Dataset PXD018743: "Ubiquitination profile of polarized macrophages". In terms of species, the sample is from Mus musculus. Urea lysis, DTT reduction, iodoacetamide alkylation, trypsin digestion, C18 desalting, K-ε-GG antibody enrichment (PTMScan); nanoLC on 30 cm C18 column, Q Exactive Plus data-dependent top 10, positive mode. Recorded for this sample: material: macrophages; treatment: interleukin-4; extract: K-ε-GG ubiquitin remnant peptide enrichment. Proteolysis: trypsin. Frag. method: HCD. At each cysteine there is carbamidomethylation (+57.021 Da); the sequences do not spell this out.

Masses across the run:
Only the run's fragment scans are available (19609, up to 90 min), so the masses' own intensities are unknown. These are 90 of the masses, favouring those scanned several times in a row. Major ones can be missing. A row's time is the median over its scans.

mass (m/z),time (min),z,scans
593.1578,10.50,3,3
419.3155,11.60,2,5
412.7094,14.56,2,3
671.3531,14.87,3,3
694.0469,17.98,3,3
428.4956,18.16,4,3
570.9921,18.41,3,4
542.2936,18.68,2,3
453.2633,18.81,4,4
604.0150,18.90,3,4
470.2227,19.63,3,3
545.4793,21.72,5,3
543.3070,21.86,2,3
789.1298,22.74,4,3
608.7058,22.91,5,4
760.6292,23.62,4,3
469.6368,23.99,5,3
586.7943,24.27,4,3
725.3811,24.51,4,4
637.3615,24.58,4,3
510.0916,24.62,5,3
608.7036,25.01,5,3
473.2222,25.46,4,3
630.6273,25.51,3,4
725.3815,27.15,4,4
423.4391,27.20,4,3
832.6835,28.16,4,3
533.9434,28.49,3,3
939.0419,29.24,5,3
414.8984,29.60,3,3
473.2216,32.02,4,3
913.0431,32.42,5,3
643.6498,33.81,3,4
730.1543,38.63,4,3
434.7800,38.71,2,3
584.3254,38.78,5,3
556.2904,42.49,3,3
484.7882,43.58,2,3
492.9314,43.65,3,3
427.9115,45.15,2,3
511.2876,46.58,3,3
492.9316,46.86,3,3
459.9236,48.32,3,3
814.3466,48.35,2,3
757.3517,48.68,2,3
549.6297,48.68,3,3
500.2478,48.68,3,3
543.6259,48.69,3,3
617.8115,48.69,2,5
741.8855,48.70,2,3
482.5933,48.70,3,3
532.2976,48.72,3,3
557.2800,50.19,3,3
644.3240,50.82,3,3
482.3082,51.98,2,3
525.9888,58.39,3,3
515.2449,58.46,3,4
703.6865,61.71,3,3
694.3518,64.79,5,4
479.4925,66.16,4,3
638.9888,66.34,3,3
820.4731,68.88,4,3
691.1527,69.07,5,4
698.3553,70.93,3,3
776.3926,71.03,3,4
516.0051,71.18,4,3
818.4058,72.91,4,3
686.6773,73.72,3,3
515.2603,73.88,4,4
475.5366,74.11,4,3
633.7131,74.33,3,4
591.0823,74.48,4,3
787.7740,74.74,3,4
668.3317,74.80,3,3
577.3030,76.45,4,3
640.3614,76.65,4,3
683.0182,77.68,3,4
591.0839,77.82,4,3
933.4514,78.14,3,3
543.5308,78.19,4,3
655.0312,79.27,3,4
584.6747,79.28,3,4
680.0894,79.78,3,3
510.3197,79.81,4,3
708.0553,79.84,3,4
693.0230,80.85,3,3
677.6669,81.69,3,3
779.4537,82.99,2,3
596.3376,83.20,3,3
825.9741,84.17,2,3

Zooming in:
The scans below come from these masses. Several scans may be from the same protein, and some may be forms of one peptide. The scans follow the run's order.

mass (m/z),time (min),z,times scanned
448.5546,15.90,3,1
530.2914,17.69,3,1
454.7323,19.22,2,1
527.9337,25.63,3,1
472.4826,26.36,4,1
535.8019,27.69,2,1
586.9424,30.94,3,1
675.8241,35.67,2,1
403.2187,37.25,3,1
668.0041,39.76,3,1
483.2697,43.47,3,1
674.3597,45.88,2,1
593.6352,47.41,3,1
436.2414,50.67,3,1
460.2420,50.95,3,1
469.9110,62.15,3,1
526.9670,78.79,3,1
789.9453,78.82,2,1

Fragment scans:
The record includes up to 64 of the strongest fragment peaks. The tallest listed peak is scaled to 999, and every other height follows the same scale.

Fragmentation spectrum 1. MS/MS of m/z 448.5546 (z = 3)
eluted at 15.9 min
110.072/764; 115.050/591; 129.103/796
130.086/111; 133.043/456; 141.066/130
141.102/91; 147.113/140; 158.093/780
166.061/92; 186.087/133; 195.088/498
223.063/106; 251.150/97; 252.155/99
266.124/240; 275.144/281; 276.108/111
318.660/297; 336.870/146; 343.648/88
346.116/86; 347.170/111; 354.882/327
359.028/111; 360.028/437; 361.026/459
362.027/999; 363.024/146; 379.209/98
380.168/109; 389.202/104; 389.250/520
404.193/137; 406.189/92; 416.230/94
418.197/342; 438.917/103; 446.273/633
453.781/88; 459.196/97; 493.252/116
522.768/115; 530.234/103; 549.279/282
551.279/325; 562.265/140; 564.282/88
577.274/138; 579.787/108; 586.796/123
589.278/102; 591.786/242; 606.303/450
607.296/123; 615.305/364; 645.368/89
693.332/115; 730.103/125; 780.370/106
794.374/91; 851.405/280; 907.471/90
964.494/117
Peak labels:
110.072	immonium H
129.103	y1-H2O
130.086	y1-NH3
133.043	immonium C(cam)
147.113	y1
158.093	a2
186.087	b2
266.124	int. AGH
347.170	y5²⁺
379.209	int. AGHL
380.168	b4
389.250	y2
446.273	y3
493.252	b5
551.279	y9²⁺
564.282	b6
579.787	y10²⁺
589.278	y4-NH3
606.303	y4
615.305	y11²⁺
693.332	y5
780.370	y6
851.405	y7
964.494	y8
Putative peptide: NAGHLASSCGK(+114.04)K (99%)
Protein: Inhibitor of Bruton tyrosine kinase (Ibtk, Q6ZPR6)

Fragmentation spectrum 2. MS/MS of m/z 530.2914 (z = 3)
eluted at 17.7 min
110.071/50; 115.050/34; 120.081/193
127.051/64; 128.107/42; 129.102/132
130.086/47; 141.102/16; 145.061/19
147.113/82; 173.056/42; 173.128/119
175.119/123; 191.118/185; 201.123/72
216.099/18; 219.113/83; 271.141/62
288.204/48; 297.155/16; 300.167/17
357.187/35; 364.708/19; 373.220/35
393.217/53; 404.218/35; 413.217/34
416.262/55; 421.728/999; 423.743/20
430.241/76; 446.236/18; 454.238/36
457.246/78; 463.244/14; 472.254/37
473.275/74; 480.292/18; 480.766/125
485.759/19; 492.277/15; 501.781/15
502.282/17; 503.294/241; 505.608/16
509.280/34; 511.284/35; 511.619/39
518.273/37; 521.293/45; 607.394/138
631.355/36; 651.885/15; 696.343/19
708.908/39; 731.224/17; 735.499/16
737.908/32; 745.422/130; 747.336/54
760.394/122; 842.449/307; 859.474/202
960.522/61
Peak labels:
110.071	immonium H
129.102	y1-H2O
130.086	y1-NH3
145.061	a2
147.113	y1
173.056	b2
480.292	y8²⁺
511.284	y12³⁺
511.619	y12³⁺ 13C
607.394	y5
651.885	y10²⁺
708.908	y11²⁺
Putative peptide: GDNK(+114.04)TSHKPLHLK (80%); or GDNKTSHK(+114.04)PLHLK (5%)
Protein: Zinc finger MIZ domain-containing protein 1 (Zmiz1, Q6P1E1)

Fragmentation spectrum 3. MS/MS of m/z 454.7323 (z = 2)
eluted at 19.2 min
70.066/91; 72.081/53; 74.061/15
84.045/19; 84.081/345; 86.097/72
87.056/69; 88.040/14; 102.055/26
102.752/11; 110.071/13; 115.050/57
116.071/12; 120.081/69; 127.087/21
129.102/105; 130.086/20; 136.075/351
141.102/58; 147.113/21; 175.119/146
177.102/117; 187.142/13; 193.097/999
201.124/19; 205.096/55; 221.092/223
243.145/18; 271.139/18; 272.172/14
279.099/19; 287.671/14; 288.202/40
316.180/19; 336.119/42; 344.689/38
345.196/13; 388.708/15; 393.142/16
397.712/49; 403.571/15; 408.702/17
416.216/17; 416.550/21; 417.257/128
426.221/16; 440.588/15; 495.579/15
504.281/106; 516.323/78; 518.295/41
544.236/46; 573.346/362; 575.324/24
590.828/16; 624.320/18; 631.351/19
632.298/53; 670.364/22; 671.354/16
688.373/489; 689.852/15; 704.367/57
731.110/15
Peak labels:
72.081	immonium V
88.040	immonium D
136.075	immonium Y
175.119	y1
193.097	a2
221.092	b2
279.099	int. YD
336.119	b3
344.689	y5²⁺
393.142	b4
417.257	y2
426.221	y6²⁺
516.323	y3
573.346	y4
670.364	y5-H2O
688.373	y5
Putative peptide: GYDGVK(+114.04)R (99%)
Protein: Sentrin-specific protease 3 (Senp3, Q9EP97)

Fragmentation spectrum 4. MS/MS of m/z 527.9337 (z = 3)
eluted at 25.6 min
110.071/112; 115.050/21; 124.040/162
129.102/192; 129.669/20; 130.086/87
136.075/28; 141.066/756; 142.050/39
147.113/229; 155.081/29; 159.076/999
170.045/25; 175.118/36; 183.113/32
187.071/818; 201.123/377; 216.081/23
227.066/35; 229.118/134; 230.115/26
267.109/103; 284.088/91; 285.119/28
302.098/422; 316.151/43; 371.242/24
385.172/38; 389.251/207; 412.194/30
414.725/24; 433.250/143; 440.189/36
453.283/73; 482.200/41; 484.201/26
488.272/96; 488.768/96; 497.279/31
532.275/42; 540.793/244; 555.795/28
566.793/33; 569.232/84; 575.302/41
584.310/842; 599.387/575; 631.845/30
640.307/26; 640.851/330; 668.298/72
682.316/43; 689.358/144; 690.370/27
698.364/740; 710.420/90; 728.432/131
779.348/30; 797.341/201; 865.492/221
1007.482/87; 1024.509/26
Peak labels:
110.071	immonium H
129.102	y1-H2O
130.086	y1-NH3
147.113	y1
159.076	a2
183.113	int. LS-H2O
187.071	b2
201.123	int. LS
229.118	int. DL
267.109	int. HE
284.088	b3-H2O
302.098	b3
316.151	int. DLS
371.242	y2-H2O
389.251	y2
433.250	y6²⁺
440.189	int. SSQH
453.283	int. PLK(+114.04)
482.200	int. SQHE
484.201	b5-H2O
488.272	y7-H2O²⁺
488.768	y7-NH3²⁺
497.279	y7²⁺
532.275	y8-NH3²⁺
540.793	y8²⁺
575.302	y9-H2O²⁺
584.310	y9²⁺
599.387	y4
631.845	y10-H2O²⁺
640.851	y10²⁺
689.358	y11-H2O²⁺
698.364	y11²⁺
710.420	y5-H2O
728.432	y5
865.492	y6
Putative peptide: GEDLSSQHEPLK(+114.04)K (99%)
Protein: Solute carrier organic anion transporter family member 2B1 (Slco2b1, Q8BXB6)

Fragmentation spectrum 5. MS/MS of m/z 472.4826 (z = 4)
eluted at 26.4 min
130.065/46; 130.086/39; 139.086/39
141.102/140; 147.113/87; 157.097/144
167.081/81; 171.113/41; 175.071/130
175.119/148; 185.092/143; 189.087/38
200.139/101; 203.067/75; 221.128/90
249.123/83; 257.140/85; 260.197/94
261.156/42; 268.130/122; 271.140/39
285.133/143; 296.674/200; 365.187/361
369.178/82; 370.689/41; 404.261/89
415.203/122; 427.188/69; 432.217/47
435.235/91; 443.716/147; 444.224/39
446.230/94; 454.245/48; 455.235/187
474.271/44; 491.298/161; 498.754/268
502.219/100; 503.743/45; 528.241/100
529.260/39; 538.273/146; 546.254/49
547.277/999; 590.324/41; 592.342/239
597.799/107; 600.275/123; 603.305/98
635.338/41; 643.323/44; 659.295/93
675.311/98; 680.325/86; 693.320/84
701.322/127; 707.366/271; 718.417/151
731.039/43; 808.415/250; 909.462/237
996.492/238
Peak labels:
130.086	y1-NH3
147.113	y1
157.097	int. PS-CO
167.081	int. PS-H2O
175.071	a2
185.092	int. PS
189.087	int. ST
203.067	b2
221.128	int. TF-CO
249.123	int. TF
296.674	y5²⁺
365.187	y10³⁺
404.261	y3
427.188	b3-H2O
446.230	y8-H2O²⁺
455.235	y8²⁺
474.271	y4-NH3
491.298	y4
498.754	y9²⁺
528.241	b4-H2O
538.273	y10-H2O²⁺
546.254	b4
547.277	y10²⁺
592.342	y5
597.799	y11²⁺
675.311	b5-H2O
693.320	b5
707.366	y6
808.415	y7
909.462	y8
996.492	y9
Putative peptide: DSK(+114.04)TFTPSTTDTSTRK (99%)
Protein: C5a anaphylatoxin chemotactic receptor 1 (C5ar1, P30993)

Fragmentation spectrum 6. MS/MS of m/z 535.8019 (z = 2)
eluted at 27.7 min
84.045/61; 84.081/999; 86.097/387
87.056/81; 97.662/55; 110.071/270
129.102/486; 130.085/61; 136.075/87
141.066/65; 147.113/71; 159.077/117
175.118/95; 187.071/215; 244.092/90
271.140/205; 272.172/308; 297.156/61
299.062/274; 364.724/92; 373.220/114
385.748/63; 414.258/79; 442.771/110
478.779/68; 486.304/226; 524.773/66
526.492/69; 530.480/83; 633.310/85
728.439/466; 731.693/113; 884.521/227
Peak labels:
84.045	immonium E-H2O
86.097	immonium L/I
159.077	a2
175.118	y1
187.071	b2
244.092	b3
272.172	y2
364.724	y5²⁺
373.220	y3
414.258	y6²⁺
442.771	y7²⁺
486.304	y4
728.439	y5
884.521	y7
Putative peptide: GEGVK(+114.04)LTPR (99%)
Protein: Prolyl 4-hydroxylase subunit alpha-2 (P4ha2, Q60716)

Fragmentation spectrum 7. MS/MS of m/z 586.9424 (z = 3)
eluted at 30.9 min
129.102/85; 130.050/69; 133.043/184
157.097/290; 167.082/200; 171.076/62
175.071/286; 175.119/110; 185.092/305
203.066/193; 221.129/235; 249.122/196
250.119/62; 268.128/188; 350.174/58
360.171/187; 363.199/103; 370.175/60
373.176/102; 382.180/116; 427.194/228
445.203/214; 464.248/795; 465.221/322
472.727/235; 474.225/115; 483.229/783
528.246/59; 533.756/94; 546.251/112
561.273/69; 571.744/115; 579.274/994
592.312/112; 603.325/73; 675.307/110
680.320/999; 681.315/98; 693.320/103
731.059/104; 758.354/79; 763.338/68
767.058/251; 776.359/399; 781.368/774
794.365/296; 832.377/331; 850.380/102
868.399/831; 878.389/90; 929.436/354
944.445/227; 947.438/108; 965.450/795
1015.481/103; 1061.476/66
Relative to scan 5, this peptide measures about 128.10 Da lighter. Shared peaks include scan 5's b2, b4 and b5. Shifted by that mass: that scan's y4 to 363.199 (y3 here), y5 to 464.248 (y4 here), y6 to 579.274 (y5 here), y7 to 680.320 (y6 here), y8 to 781.368 (y7 here).
Peak labels:
157.097	int. PS-CO
167.082	int. PS-H2O
175.071	a2
175.119	y1
185.092	int. PS
203.066	b2
221.129	int. TF-CO
249.122	int. TF
350.174	int. TFT
363.199	y3
382.180	y7-H2O²⁺
427.194	b3-H2O
445.203	b3
464.248	y4
474.225	y9-H2O²⁺
483.229	y9²⁺
528.246	b4-H2O
533.756	y10²⁺
546.251	b4
579.274	y5
592.312	int. K(+114.04)TFT
675.307	b5-H2O
680.320	y6
693.320	b5
776.359	b6-H2O
781.368	y7
794.365	b6
850.380	y8-H2O
868.399	y8
947.438	y9-H2O
965.450	y9
Putative peptide: DSK(+114.04)TFTPSTTDTSTR (99%)
Protein: C5a anaphylatoxin chemotactic receptor 1 (C5ar1, P30993)

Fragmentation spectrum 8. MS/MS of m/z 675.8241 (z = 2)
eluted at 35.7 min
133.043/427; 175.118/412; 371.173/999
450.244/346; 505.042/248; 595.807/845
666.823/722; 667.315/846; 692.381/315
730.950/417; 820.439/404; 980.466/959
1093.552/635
Peak labels:
133.043	a1
175.118	y1
371.173	b3
450.244	y3
595.807	y8²⁺
692.381	y4
820.439	y5
980.466	y6
1093.552	y7
Putative peptide: CPLCQK(+114.04)FQR (99%)
Protein: Protein CNPPD1 (Cnppd1, Q8K158)

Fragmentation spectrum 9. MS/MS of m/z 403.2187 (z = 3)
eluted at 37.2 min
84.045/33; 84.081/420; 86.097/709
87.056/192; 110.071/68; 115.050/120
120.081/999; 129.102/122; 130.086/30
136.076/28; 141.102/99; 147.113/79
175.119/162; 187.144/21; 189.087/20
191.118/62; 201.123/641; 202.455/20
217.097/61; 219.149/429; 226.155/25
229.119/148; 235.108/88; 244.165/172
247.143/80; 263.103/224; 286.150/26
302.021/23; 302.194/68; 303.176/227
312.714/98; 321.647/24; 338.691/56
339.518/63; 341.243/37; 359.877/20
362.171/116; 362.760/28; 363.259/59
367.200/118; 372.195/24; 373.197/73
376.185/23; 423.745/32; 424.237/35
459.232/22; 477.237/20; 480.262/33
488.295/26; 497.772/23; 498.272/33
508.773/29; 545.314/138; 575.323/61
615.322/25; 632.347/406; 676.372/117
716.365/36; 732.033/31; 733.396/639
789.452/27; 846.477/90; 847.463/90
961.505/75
Peak labels:
84.045	immonium Q-NH3
86.097	immonium L/I
120.081	immonium F
175.119	y1
189.087	int. TS
201.123	int. DI-CO
219.149	a2
229.119	int. DI
235.108	int. FD-CO
247.143	b2
263.103	int. FD
286.150	y2-NH3
303.176	y2
362.171	b3
367.200	y5²⁺
376.185	int. FDI
423.745	y6²⁺
477.237	int. FDIT
545.314	y3
615.322	y4-NH3
632.347	y4
716.365	y5-NH3
733.396	y5
846.477	y6
961.505	y7
Putative peptide: VFDITSK(+114.04)QR (99%)
Protein: Vacuolar protein sorting-associated protein 41 homolog (Vps41, Q5KU39)

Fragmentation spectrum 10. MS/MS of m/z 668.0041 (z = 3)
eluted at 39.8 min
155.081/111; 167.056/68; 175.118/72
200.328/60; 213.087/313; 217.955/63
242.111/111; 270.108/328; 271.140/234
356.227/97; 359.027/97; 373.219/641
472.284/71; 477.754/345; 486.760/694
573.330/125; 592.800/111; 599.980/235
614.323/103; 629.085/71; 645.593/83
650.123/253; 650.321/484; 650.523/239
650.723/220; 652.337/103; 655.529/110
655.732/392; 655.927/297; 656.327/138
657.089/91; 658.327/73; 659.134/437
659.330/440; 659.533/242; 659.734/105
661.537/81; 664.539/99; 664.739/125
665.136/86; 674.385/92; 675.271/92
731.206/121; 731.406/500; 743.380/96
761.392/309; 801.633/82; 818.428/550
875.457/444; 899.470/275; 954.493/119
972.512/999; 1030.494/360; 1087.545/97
Peak labels:
155.081	int. GP
175.118	y1
213.087	int. PD
242.111	int. PGS
270.108	int. GPD
356.227	b2
373.219	y3
472.284	y4
477.754	y10-H2O²⁺
486.760	y10²⁺
573.330	y5
592.800	b12²⁺
614.323	b6
674.385	y6
731.406	y7
743.380	b7-H2O
761.392	b7
818.428	b8
875.457	y9
954.493	y10-H2O
972.512	y10
1030.494	b10
1087.545	y11
Putative peptide: LK(+114.04)SGGGFGPDPGSGTTVPTR (99%)
Protein: Sentrin-specific protease 3 (Senp3, Q9EP97)

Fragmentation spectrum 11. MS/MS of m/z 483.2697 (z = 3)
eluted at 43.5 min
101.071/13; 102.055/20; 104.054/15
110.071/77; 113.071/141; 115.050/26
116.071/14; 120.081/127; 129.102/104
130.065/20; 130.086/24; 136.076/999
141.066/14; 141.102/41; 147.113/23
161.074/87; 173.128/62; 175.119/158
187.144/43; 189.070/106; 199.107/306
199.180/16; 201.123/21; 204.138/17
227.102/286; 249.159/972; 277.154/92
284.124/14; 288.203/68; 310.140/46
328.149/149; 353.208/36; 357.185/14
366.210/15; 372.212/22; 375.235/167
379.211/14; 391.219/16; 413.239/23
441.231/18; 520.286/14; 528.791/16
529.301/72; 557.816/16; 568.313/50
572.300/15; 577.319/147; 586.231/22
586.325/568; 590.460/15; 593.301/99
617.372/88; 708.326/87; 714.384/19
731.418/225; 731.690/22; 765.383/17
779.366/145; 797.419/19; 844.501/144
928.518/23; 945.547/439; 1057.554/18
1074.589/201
Peak labels:
102.055	immonium E
136.076	immonium Y
173.128	int. SI-CO
175.119	y1
199.107	int. PE-CO
201.123	int. SI
227.102	int. PE
249.159	a2
277.154	b2
288.203	y2
310.140	int. PET-H2O
328.149	int. PET
357.185	int. NK(+114.04)
366.210	y5²⁺
375.235	y3
391.219	y9³⁺
441.231	int. IPET
528.791	y8-H2O²⁺
577.319	y9-H2O²⁺
586.325	y9²⁺
617.372	y4
714.384	y5-NH3
731.418	y5
797.419	int. PETLNK(+114.04)
844.501	y6
928.518	y7-NH3
945.547	y7
1057.554	y8-NH3
1074.589	y8
Putative peptide: YIPETLNK(+114.04)SIR (99%)
Protein: Tyrosine-protein kinase JAK1 (Jak1, P52332)

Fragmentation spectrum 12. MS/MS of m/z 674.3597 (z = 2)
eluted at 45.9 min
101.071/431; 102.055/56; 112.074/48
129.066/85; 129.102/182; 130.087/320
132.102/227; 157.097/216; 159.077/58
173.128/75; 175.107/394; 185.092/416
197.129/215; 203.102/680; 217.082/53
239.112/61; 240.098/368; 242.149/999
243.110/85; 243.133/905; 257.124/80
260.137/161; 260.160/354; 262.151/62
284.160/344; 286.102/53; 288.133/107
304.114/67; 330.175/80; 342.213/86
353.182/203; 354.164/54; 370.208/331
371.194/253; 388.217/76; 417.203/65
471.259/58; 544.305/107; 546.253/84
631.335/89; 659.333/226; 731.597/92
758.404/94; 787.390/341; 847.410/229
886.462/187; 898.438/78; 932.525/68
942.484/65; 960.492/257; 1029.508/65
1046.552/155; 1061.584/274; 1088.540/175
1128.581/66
Peak labels:
101.071	immonium Q
102.055	immonium E
132.102	y1
175.107	a2
185.092	b2-H2O
203.102	b2
217.082	int. SE
242.149	y2-H2O
243.133	y2-NH3
257.124	int. QQ
260.160	y2
284.160	b3-H2O
286.102	int. SSE-H2O
304.114	int. SSE
330.175	int. K(+114.04)S
342.213	int. VK(+114.04)
370.208	y3-H2O
371.194	y3-NH3
388.217	y3
544.305	b4
631.335	b5
787.390	y7-NH3
847.410	b7
942.484	b8-H2O
960.492	b8
1029.508	y8-NH3
1046.552	y8
1088.540	b9
1128.581	y9-NH3
Putative peptide: TTVK(+114.04)SSELQQL (99%)
Protein: Solute carrier organic anion transporter family member 2B1 (Slco2b1, Q8BXB6)

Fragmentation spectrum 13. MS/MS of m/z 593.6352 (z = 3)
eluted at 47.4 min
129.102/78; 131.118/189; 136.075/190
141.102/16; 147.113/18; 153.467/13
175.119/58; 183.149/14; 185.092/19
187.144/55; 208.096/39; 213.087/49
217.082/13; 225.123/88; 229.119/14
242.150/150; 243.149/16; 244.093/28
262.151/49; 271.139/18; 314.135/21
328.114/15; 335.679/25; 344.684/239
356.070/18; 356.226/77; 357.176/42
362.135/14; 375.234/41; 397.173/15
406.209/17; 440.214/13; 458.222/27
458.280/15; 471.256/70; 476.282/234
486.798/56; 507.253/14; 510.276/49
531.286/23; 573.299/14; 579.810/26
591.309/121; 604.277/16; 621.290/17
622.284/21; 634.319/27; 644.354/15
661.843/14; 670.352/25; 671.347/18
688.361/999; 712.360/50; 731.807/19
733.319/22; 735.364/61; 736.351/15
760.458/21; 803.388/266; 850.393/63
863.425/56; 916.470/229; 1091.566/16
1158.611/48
Peak labels:
136.075	immonium Y
175.119	y1
185.092	int. DP-CO
213.087	int. DP
217.082	int. DT
225.123	b2-NH3
229.119	int. LD
242.150	b2
244.093	int. QD
262.151	y2
314.135	int. PDT
328.114	int. DPD
335.679	y6-H2O²⁺
344.684	y6²⁺
356.226	int. K(+114.04)L
357.176	b3
375.234	y3
406.209	int. YK(+114.04)
440.214	b4-H2O
458.222	b4
471.256	int. K(+114.04)LD
476.282	y4
507.253	int. TYK(+114.04)
573.299	y5-H2O
579.810	y9²⁺
591.309	y5
621.290	b5
622.284	int. DTYK(+114.04)
634.319	int. YK(+114.04)LD
670.352	y6-H2O
688.361	y6
803.388	y7
863.425	b6
916.470	y8
1158.611	y9
Putative peptide: LQDTYK(+114.04)LDPDTISR (99%)
Protein: Prolyl 4-hydroxylase subunit alpha-2 (P4ha2, Q60716)

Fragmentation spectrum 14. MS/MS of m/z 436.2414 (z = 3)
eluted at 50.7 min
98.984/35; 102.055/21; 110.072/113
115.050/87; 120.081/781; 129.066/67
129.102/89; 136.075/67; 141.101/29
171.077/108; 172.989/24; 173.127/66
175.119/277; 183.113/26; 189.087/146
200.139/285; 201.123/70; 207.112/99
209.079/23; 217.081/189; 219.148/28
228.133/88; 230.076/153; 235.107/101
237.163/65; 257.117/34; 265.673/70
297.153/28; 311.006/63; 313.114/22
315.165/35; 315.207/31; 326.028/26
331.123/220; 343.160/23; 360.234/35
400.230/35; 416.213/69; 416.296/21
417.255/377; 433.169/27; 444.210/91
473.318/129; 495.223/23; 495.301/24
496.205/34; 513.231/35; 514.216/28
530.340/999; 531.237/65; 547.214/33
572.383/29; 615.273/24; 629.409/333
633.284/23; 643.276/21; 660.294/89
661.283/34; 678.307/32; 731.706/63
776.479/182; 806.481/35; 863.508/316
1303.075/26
Peak labels:
120.081	immonium F
173.127	int. IS-CO
175.119	y1
183.113	int. IS-H2O
189.087	a2
200.139	int. NI-CO
201.123	int. IS
207.112	int. SF-CO
217.081	b2
228.133	int. NI
230.076	int. DN
235.107	int. SF
265.673	y3²⁺
297.153	int. NIS-H2O
313.114	b3-H2O
315.165	int. NIS
315.207	y4²⁺
331.123	b3
343.160	int. DNI
400.230	y2-NH3
416.213	a4
417.255	y2
444.210	b4
513.231	b5-H2O
514.216	b5-NH3
530.340	y3
531.237	b5
629.409	y4
660.294	b6-H2O
661.283	b6-NH3
678.307	b6
776.479	y5
863.508	y6
Putative peptide: TDNISFVLK(+114.04)R (99%)
Protein: Tyrosine-protein kinase JAK1 (Jak1, P52332)

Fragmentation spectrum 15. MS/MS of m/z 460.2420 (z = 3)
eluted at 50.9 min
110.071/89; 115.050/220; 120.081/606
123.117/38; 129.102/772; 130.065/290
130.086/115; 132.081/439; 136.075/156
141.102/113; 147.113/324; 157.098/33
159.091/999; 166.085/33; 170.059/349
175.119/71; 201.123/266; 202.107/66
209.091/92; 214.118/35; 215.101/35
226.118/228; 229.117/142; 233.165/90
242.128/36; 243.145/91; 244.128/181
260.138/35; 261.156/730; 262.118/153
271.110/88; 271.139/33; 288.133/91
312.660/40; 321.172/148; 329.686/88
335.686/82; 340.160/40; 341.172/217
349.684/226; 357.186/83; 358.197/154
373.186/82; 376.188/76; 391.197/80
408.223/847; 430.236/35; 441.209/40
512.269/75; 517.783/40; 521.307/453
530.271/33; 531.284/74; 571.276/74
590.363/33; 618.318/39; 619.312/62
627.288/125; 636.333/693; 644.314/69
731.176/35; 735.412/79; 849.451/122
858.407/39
Peak labels:
120.081	immonium F
129.102	y1-H2O
130.086	y1-NH3
147.113	y1
159.091	immonium W
201.123	int. DI-CO
214.118	int. NV
215.101	int. VD
229.117	int. DI
243.145	y2-H2O
244.128	y2-NH3
260.138	a2
261.156	y2
262.118	int. FN
288.133	b2
357.186	int. K(+114.04)N
376.188	int. DIF
391.197	y3-NH3
408.223	y3
521.307	y4
530.271	b3
618.318	y5-H2O
619.312	y5-NH3
627.288	b4-NH3
636.333	y5
644.314	b4
849.451	y7
858.407	b6
Putative peptide: WTK(+114.04)NVDIFNK (99%)
Protein: Sentrin-specific protease 3 (Senp3, Q9EP97)

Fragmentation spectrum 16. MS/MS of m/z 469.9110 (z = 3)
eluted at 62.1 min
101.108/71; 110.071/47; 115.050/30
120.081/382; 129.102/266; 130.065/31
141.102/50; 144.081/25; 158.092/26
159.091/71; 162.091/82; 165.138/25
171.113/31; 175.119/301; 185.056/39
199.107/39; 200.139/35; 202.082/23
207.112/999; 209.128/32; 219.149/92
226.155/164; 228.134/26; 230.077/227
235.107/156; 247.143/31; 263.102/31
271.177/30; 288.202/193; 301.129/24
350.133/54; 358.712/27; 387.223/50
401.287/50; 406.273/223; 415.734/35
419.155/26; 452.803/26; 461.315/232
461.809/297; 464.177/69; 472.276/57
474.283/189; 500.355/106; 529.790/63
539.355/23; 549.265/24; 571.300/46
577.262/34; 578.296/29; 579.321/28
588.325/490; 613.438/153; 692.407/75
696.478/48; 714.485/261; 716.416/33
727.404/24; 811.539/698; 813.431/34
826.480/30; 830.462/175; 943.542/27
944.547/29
Peak labels:
120.081	immonium F
158.092	y1-NH3
159.091	immonium W
175.119	y1
200.139	int. NI-CO
202.082	int. DN-CO
207.112	a2
228.134	int. NI
230.077	int. DN
235.107	b2
263.102	int. FD
271.177	y2-NH3
288.202	y2
301.129	int. NW
350.133	b3
415.734	y5²⁺
464.177	b4
472.276	y6²⁺
474.283	y3
549.265	a5
571.300	y4-NH3
577.262	b5
578.296	y8-NH3²⁺
588.325	y4
813.431	y5-NH3
830.462	y5
943.542	y6
944.547	y6 13C
Putative peptide: SFDNIK(+114.04)NWIR at M+1 (99%)
Protein: Ras-related protein Rab-8B (Rab8b, P61028)

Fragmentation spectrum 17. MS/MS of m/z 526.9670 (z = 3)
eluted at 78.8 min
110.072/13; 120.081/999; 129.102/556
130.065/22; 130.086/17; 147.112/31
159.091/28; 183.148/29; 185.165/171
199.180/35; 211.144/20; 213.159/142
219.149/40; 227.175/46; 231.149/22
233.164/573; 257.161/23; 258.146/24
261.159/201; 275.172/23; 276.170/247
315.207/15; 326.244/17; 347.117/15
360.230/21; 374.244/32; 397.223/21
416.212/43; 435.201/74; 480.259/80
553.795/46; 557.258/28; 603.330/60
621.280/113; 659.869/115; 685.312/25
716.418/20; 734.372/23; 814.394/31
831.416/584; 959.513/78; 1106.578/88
Peak labels:
120.081	immonium F
129.102	y1-H2O
130.086	y1-NH3
147.112	y1
159.091	immonium W
183.148	int. PI-CO
185.165	int. LV-CO
199.180	int. LL-CO
211.144	int. PI
213.159	int. LV
227.175	int. LL
233.164	a2
257.161	y2-H2O
258.146	y2-NH3
261.159	b2
275.172	y2
276.170	int. FK
326.244	int. LLV
347.117	int. WC
360.230	int. LVF
374.244	b3
397.223	int. PIW
416.212	y6²⁺
435.201	y3
480.259	y7²⁺
553.795	y8²⁺
603.330	y9²⁺
621.280	y4
659.869	y10²⁺
685.312	int. PIWCQ
716.418	y11²⁺
814.394	y6-NH3
831.416	y6
959.513	y7
1106.578	y8
Putative peptide: FLLVFKPIWCQK (99%)
Protein: C5a anaphylatoxin chemotactic receptor 1 (C5ar1, P30993)

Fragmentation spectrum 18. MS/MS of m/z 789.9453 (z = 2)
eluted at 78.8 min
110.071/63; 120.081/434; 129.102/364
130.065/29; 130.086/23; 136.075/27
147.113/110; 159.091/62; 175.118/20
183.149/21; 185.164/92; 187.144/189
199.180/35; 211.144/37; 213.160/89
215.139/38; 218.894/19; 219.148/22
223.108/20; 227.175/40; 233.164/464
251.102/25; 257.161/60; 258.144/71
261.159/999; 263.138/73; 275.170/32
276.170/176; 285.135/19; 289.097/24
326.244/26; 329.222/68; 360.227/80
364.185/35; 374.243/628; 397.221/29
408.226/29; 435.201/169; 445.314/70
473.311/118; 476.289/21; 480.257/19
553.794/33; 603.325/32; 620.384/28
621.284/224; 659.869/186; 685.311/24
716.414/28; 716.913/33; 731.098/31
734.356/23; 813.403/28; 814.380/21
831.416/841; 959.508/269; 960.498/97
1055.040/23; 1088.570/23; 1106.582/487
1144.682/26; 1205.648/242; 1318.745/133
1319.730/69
The same neutral mass as scan 17, in a different charge state and at about the same time. The peaks in common include scan 17's y6, y7, y7²⁺, y8, y8²⁺, y9²⁺, y10²⁺ and y11²⁺.
Peak labels:
120.081	immonium F
129.102	y1-H2O
130.086	y1-NH3
147.113	y1
159.091	immonium W
183.149	int. PI-CO
185.164	int. LV-CO
199.180	int. LL-CO
211.144	int. PI
213.160	int. LV
227.175	int. LL
233.164	a2
257.161	y2-H2O
258.144	y2-NH3
261.159	b2
275.170	y2
276.170	int. FK
289.097	int. CQ
326.244	int. LLV
360.227	int. LVF
374.243	b3
397.221	int. PIW
435.201	y3
445.314	a4
473.311	b4
480.257	y7²⁺
553.794	y8²⁺
603.325	y9²⁺
620.384	b5
621.284	y4
659.869	y10²⁺
685.311	int. PIWCQ
716.414	y11²⁺
716.913	y11²⁺ 13C
734.356	y5
814.380	y6-NH3
831.416	y6
959.508	y7
1106.582	y8
1144.682	b9
1205.648	y9
1318.745	y10
Putative peptide: FLLVFKPIWCQK (99%)
Protein: C5a anaphylatoxin chemotactic receptor 1 (C5ar1, P30993)

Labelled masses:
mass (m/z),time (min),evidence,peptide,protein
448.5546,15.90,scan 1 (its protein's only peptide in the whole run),NAGHLASSCGK(+114.04)K,Ibtk (rests on one peptide)
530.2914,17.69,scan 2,GDNK(+114.04)TSHKPLHLK (site uncertain),Zmiz1
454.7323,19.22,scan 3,GYDGVK(+114.04)R,Senp3
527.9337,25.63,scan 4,GEDLSSQHEPLK(+114.04)K,Slco2b1
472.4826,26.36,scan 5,DSK(+114.04)TFTPSTTDTSTRK,C5ar1
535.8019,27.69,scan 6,GEGVK(+114.04)LTPR,P4ha2
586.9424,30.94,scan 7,DSK(+114.04)TFTPSTTDTSTR,C5ar1
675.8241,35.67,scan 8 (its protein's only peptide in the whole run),CPLCQK(+114.04)FQR,Cnppd1 (rests on one peptide)
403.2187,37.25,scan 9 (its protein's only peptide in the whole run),VFDITSK(+114.04)QR,Vps41 (rests on one peptide)
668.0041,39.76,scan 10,LK(+114.04)SGGGFGPDPGSGTTVPTR,Senp3
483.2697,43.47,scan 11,YIPETLNK(+114.04)SIR,Jak1
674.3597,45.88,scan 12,TTVK(+114.04)SSELQQL,Slco2b1
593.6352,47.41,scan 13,LQDTYK(+114.04)LDPDTISR,P4ha2
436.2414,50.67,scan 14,TDNISFVLK(+114.04)R,Jak1
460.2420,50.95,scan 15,WTK(+114.04)NVDIFNK,Senp3
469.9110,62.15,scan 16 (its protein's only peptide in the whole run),SFDNIK(+114.04)NWIR at M+1,Rab8b (rests on one peptide)
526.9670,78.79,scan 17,FLLVFKPIWCQK,C5ar1
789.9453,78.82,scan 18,FLLVFKPIWCQK,C5ar1

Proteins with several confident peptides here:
- Scans 3, 10 and 15: 3 peptides of Sentrin-specific protease 3 (Senp3, Q9EP97). These scans cover residues 40-59 and 431-447 of its 568 residues.
- Scans 4 and 12: 2 peptides of Solute carrier organic anion transporter family member 2B1 (Slco2b1, Q8BXB6). These scans cover residues 317-329 and 673-683 of its 683 residues.
- Scans 5, 7, 17 and 18: 3 peptides of C5a anaphylatoxin chemotactic receptor 1 (C5ar1, P30993). These scans cover residues 135-146 and 332-347 of its 351 residues.
- Scans 6 and 13: 2 peptides of Prolyl 4-hydroxylase subunit alpha-2 (P4ha2, Q60716). These scans cover residues 141-154 and 298-306 of its 537 residues.
- Scans 11 and 14: 2 peptides of Tyrosine-protein kinase JAK1 (Jak1, P52332). These scans cover residues 220-230 and 532-541 of its 1153 residues.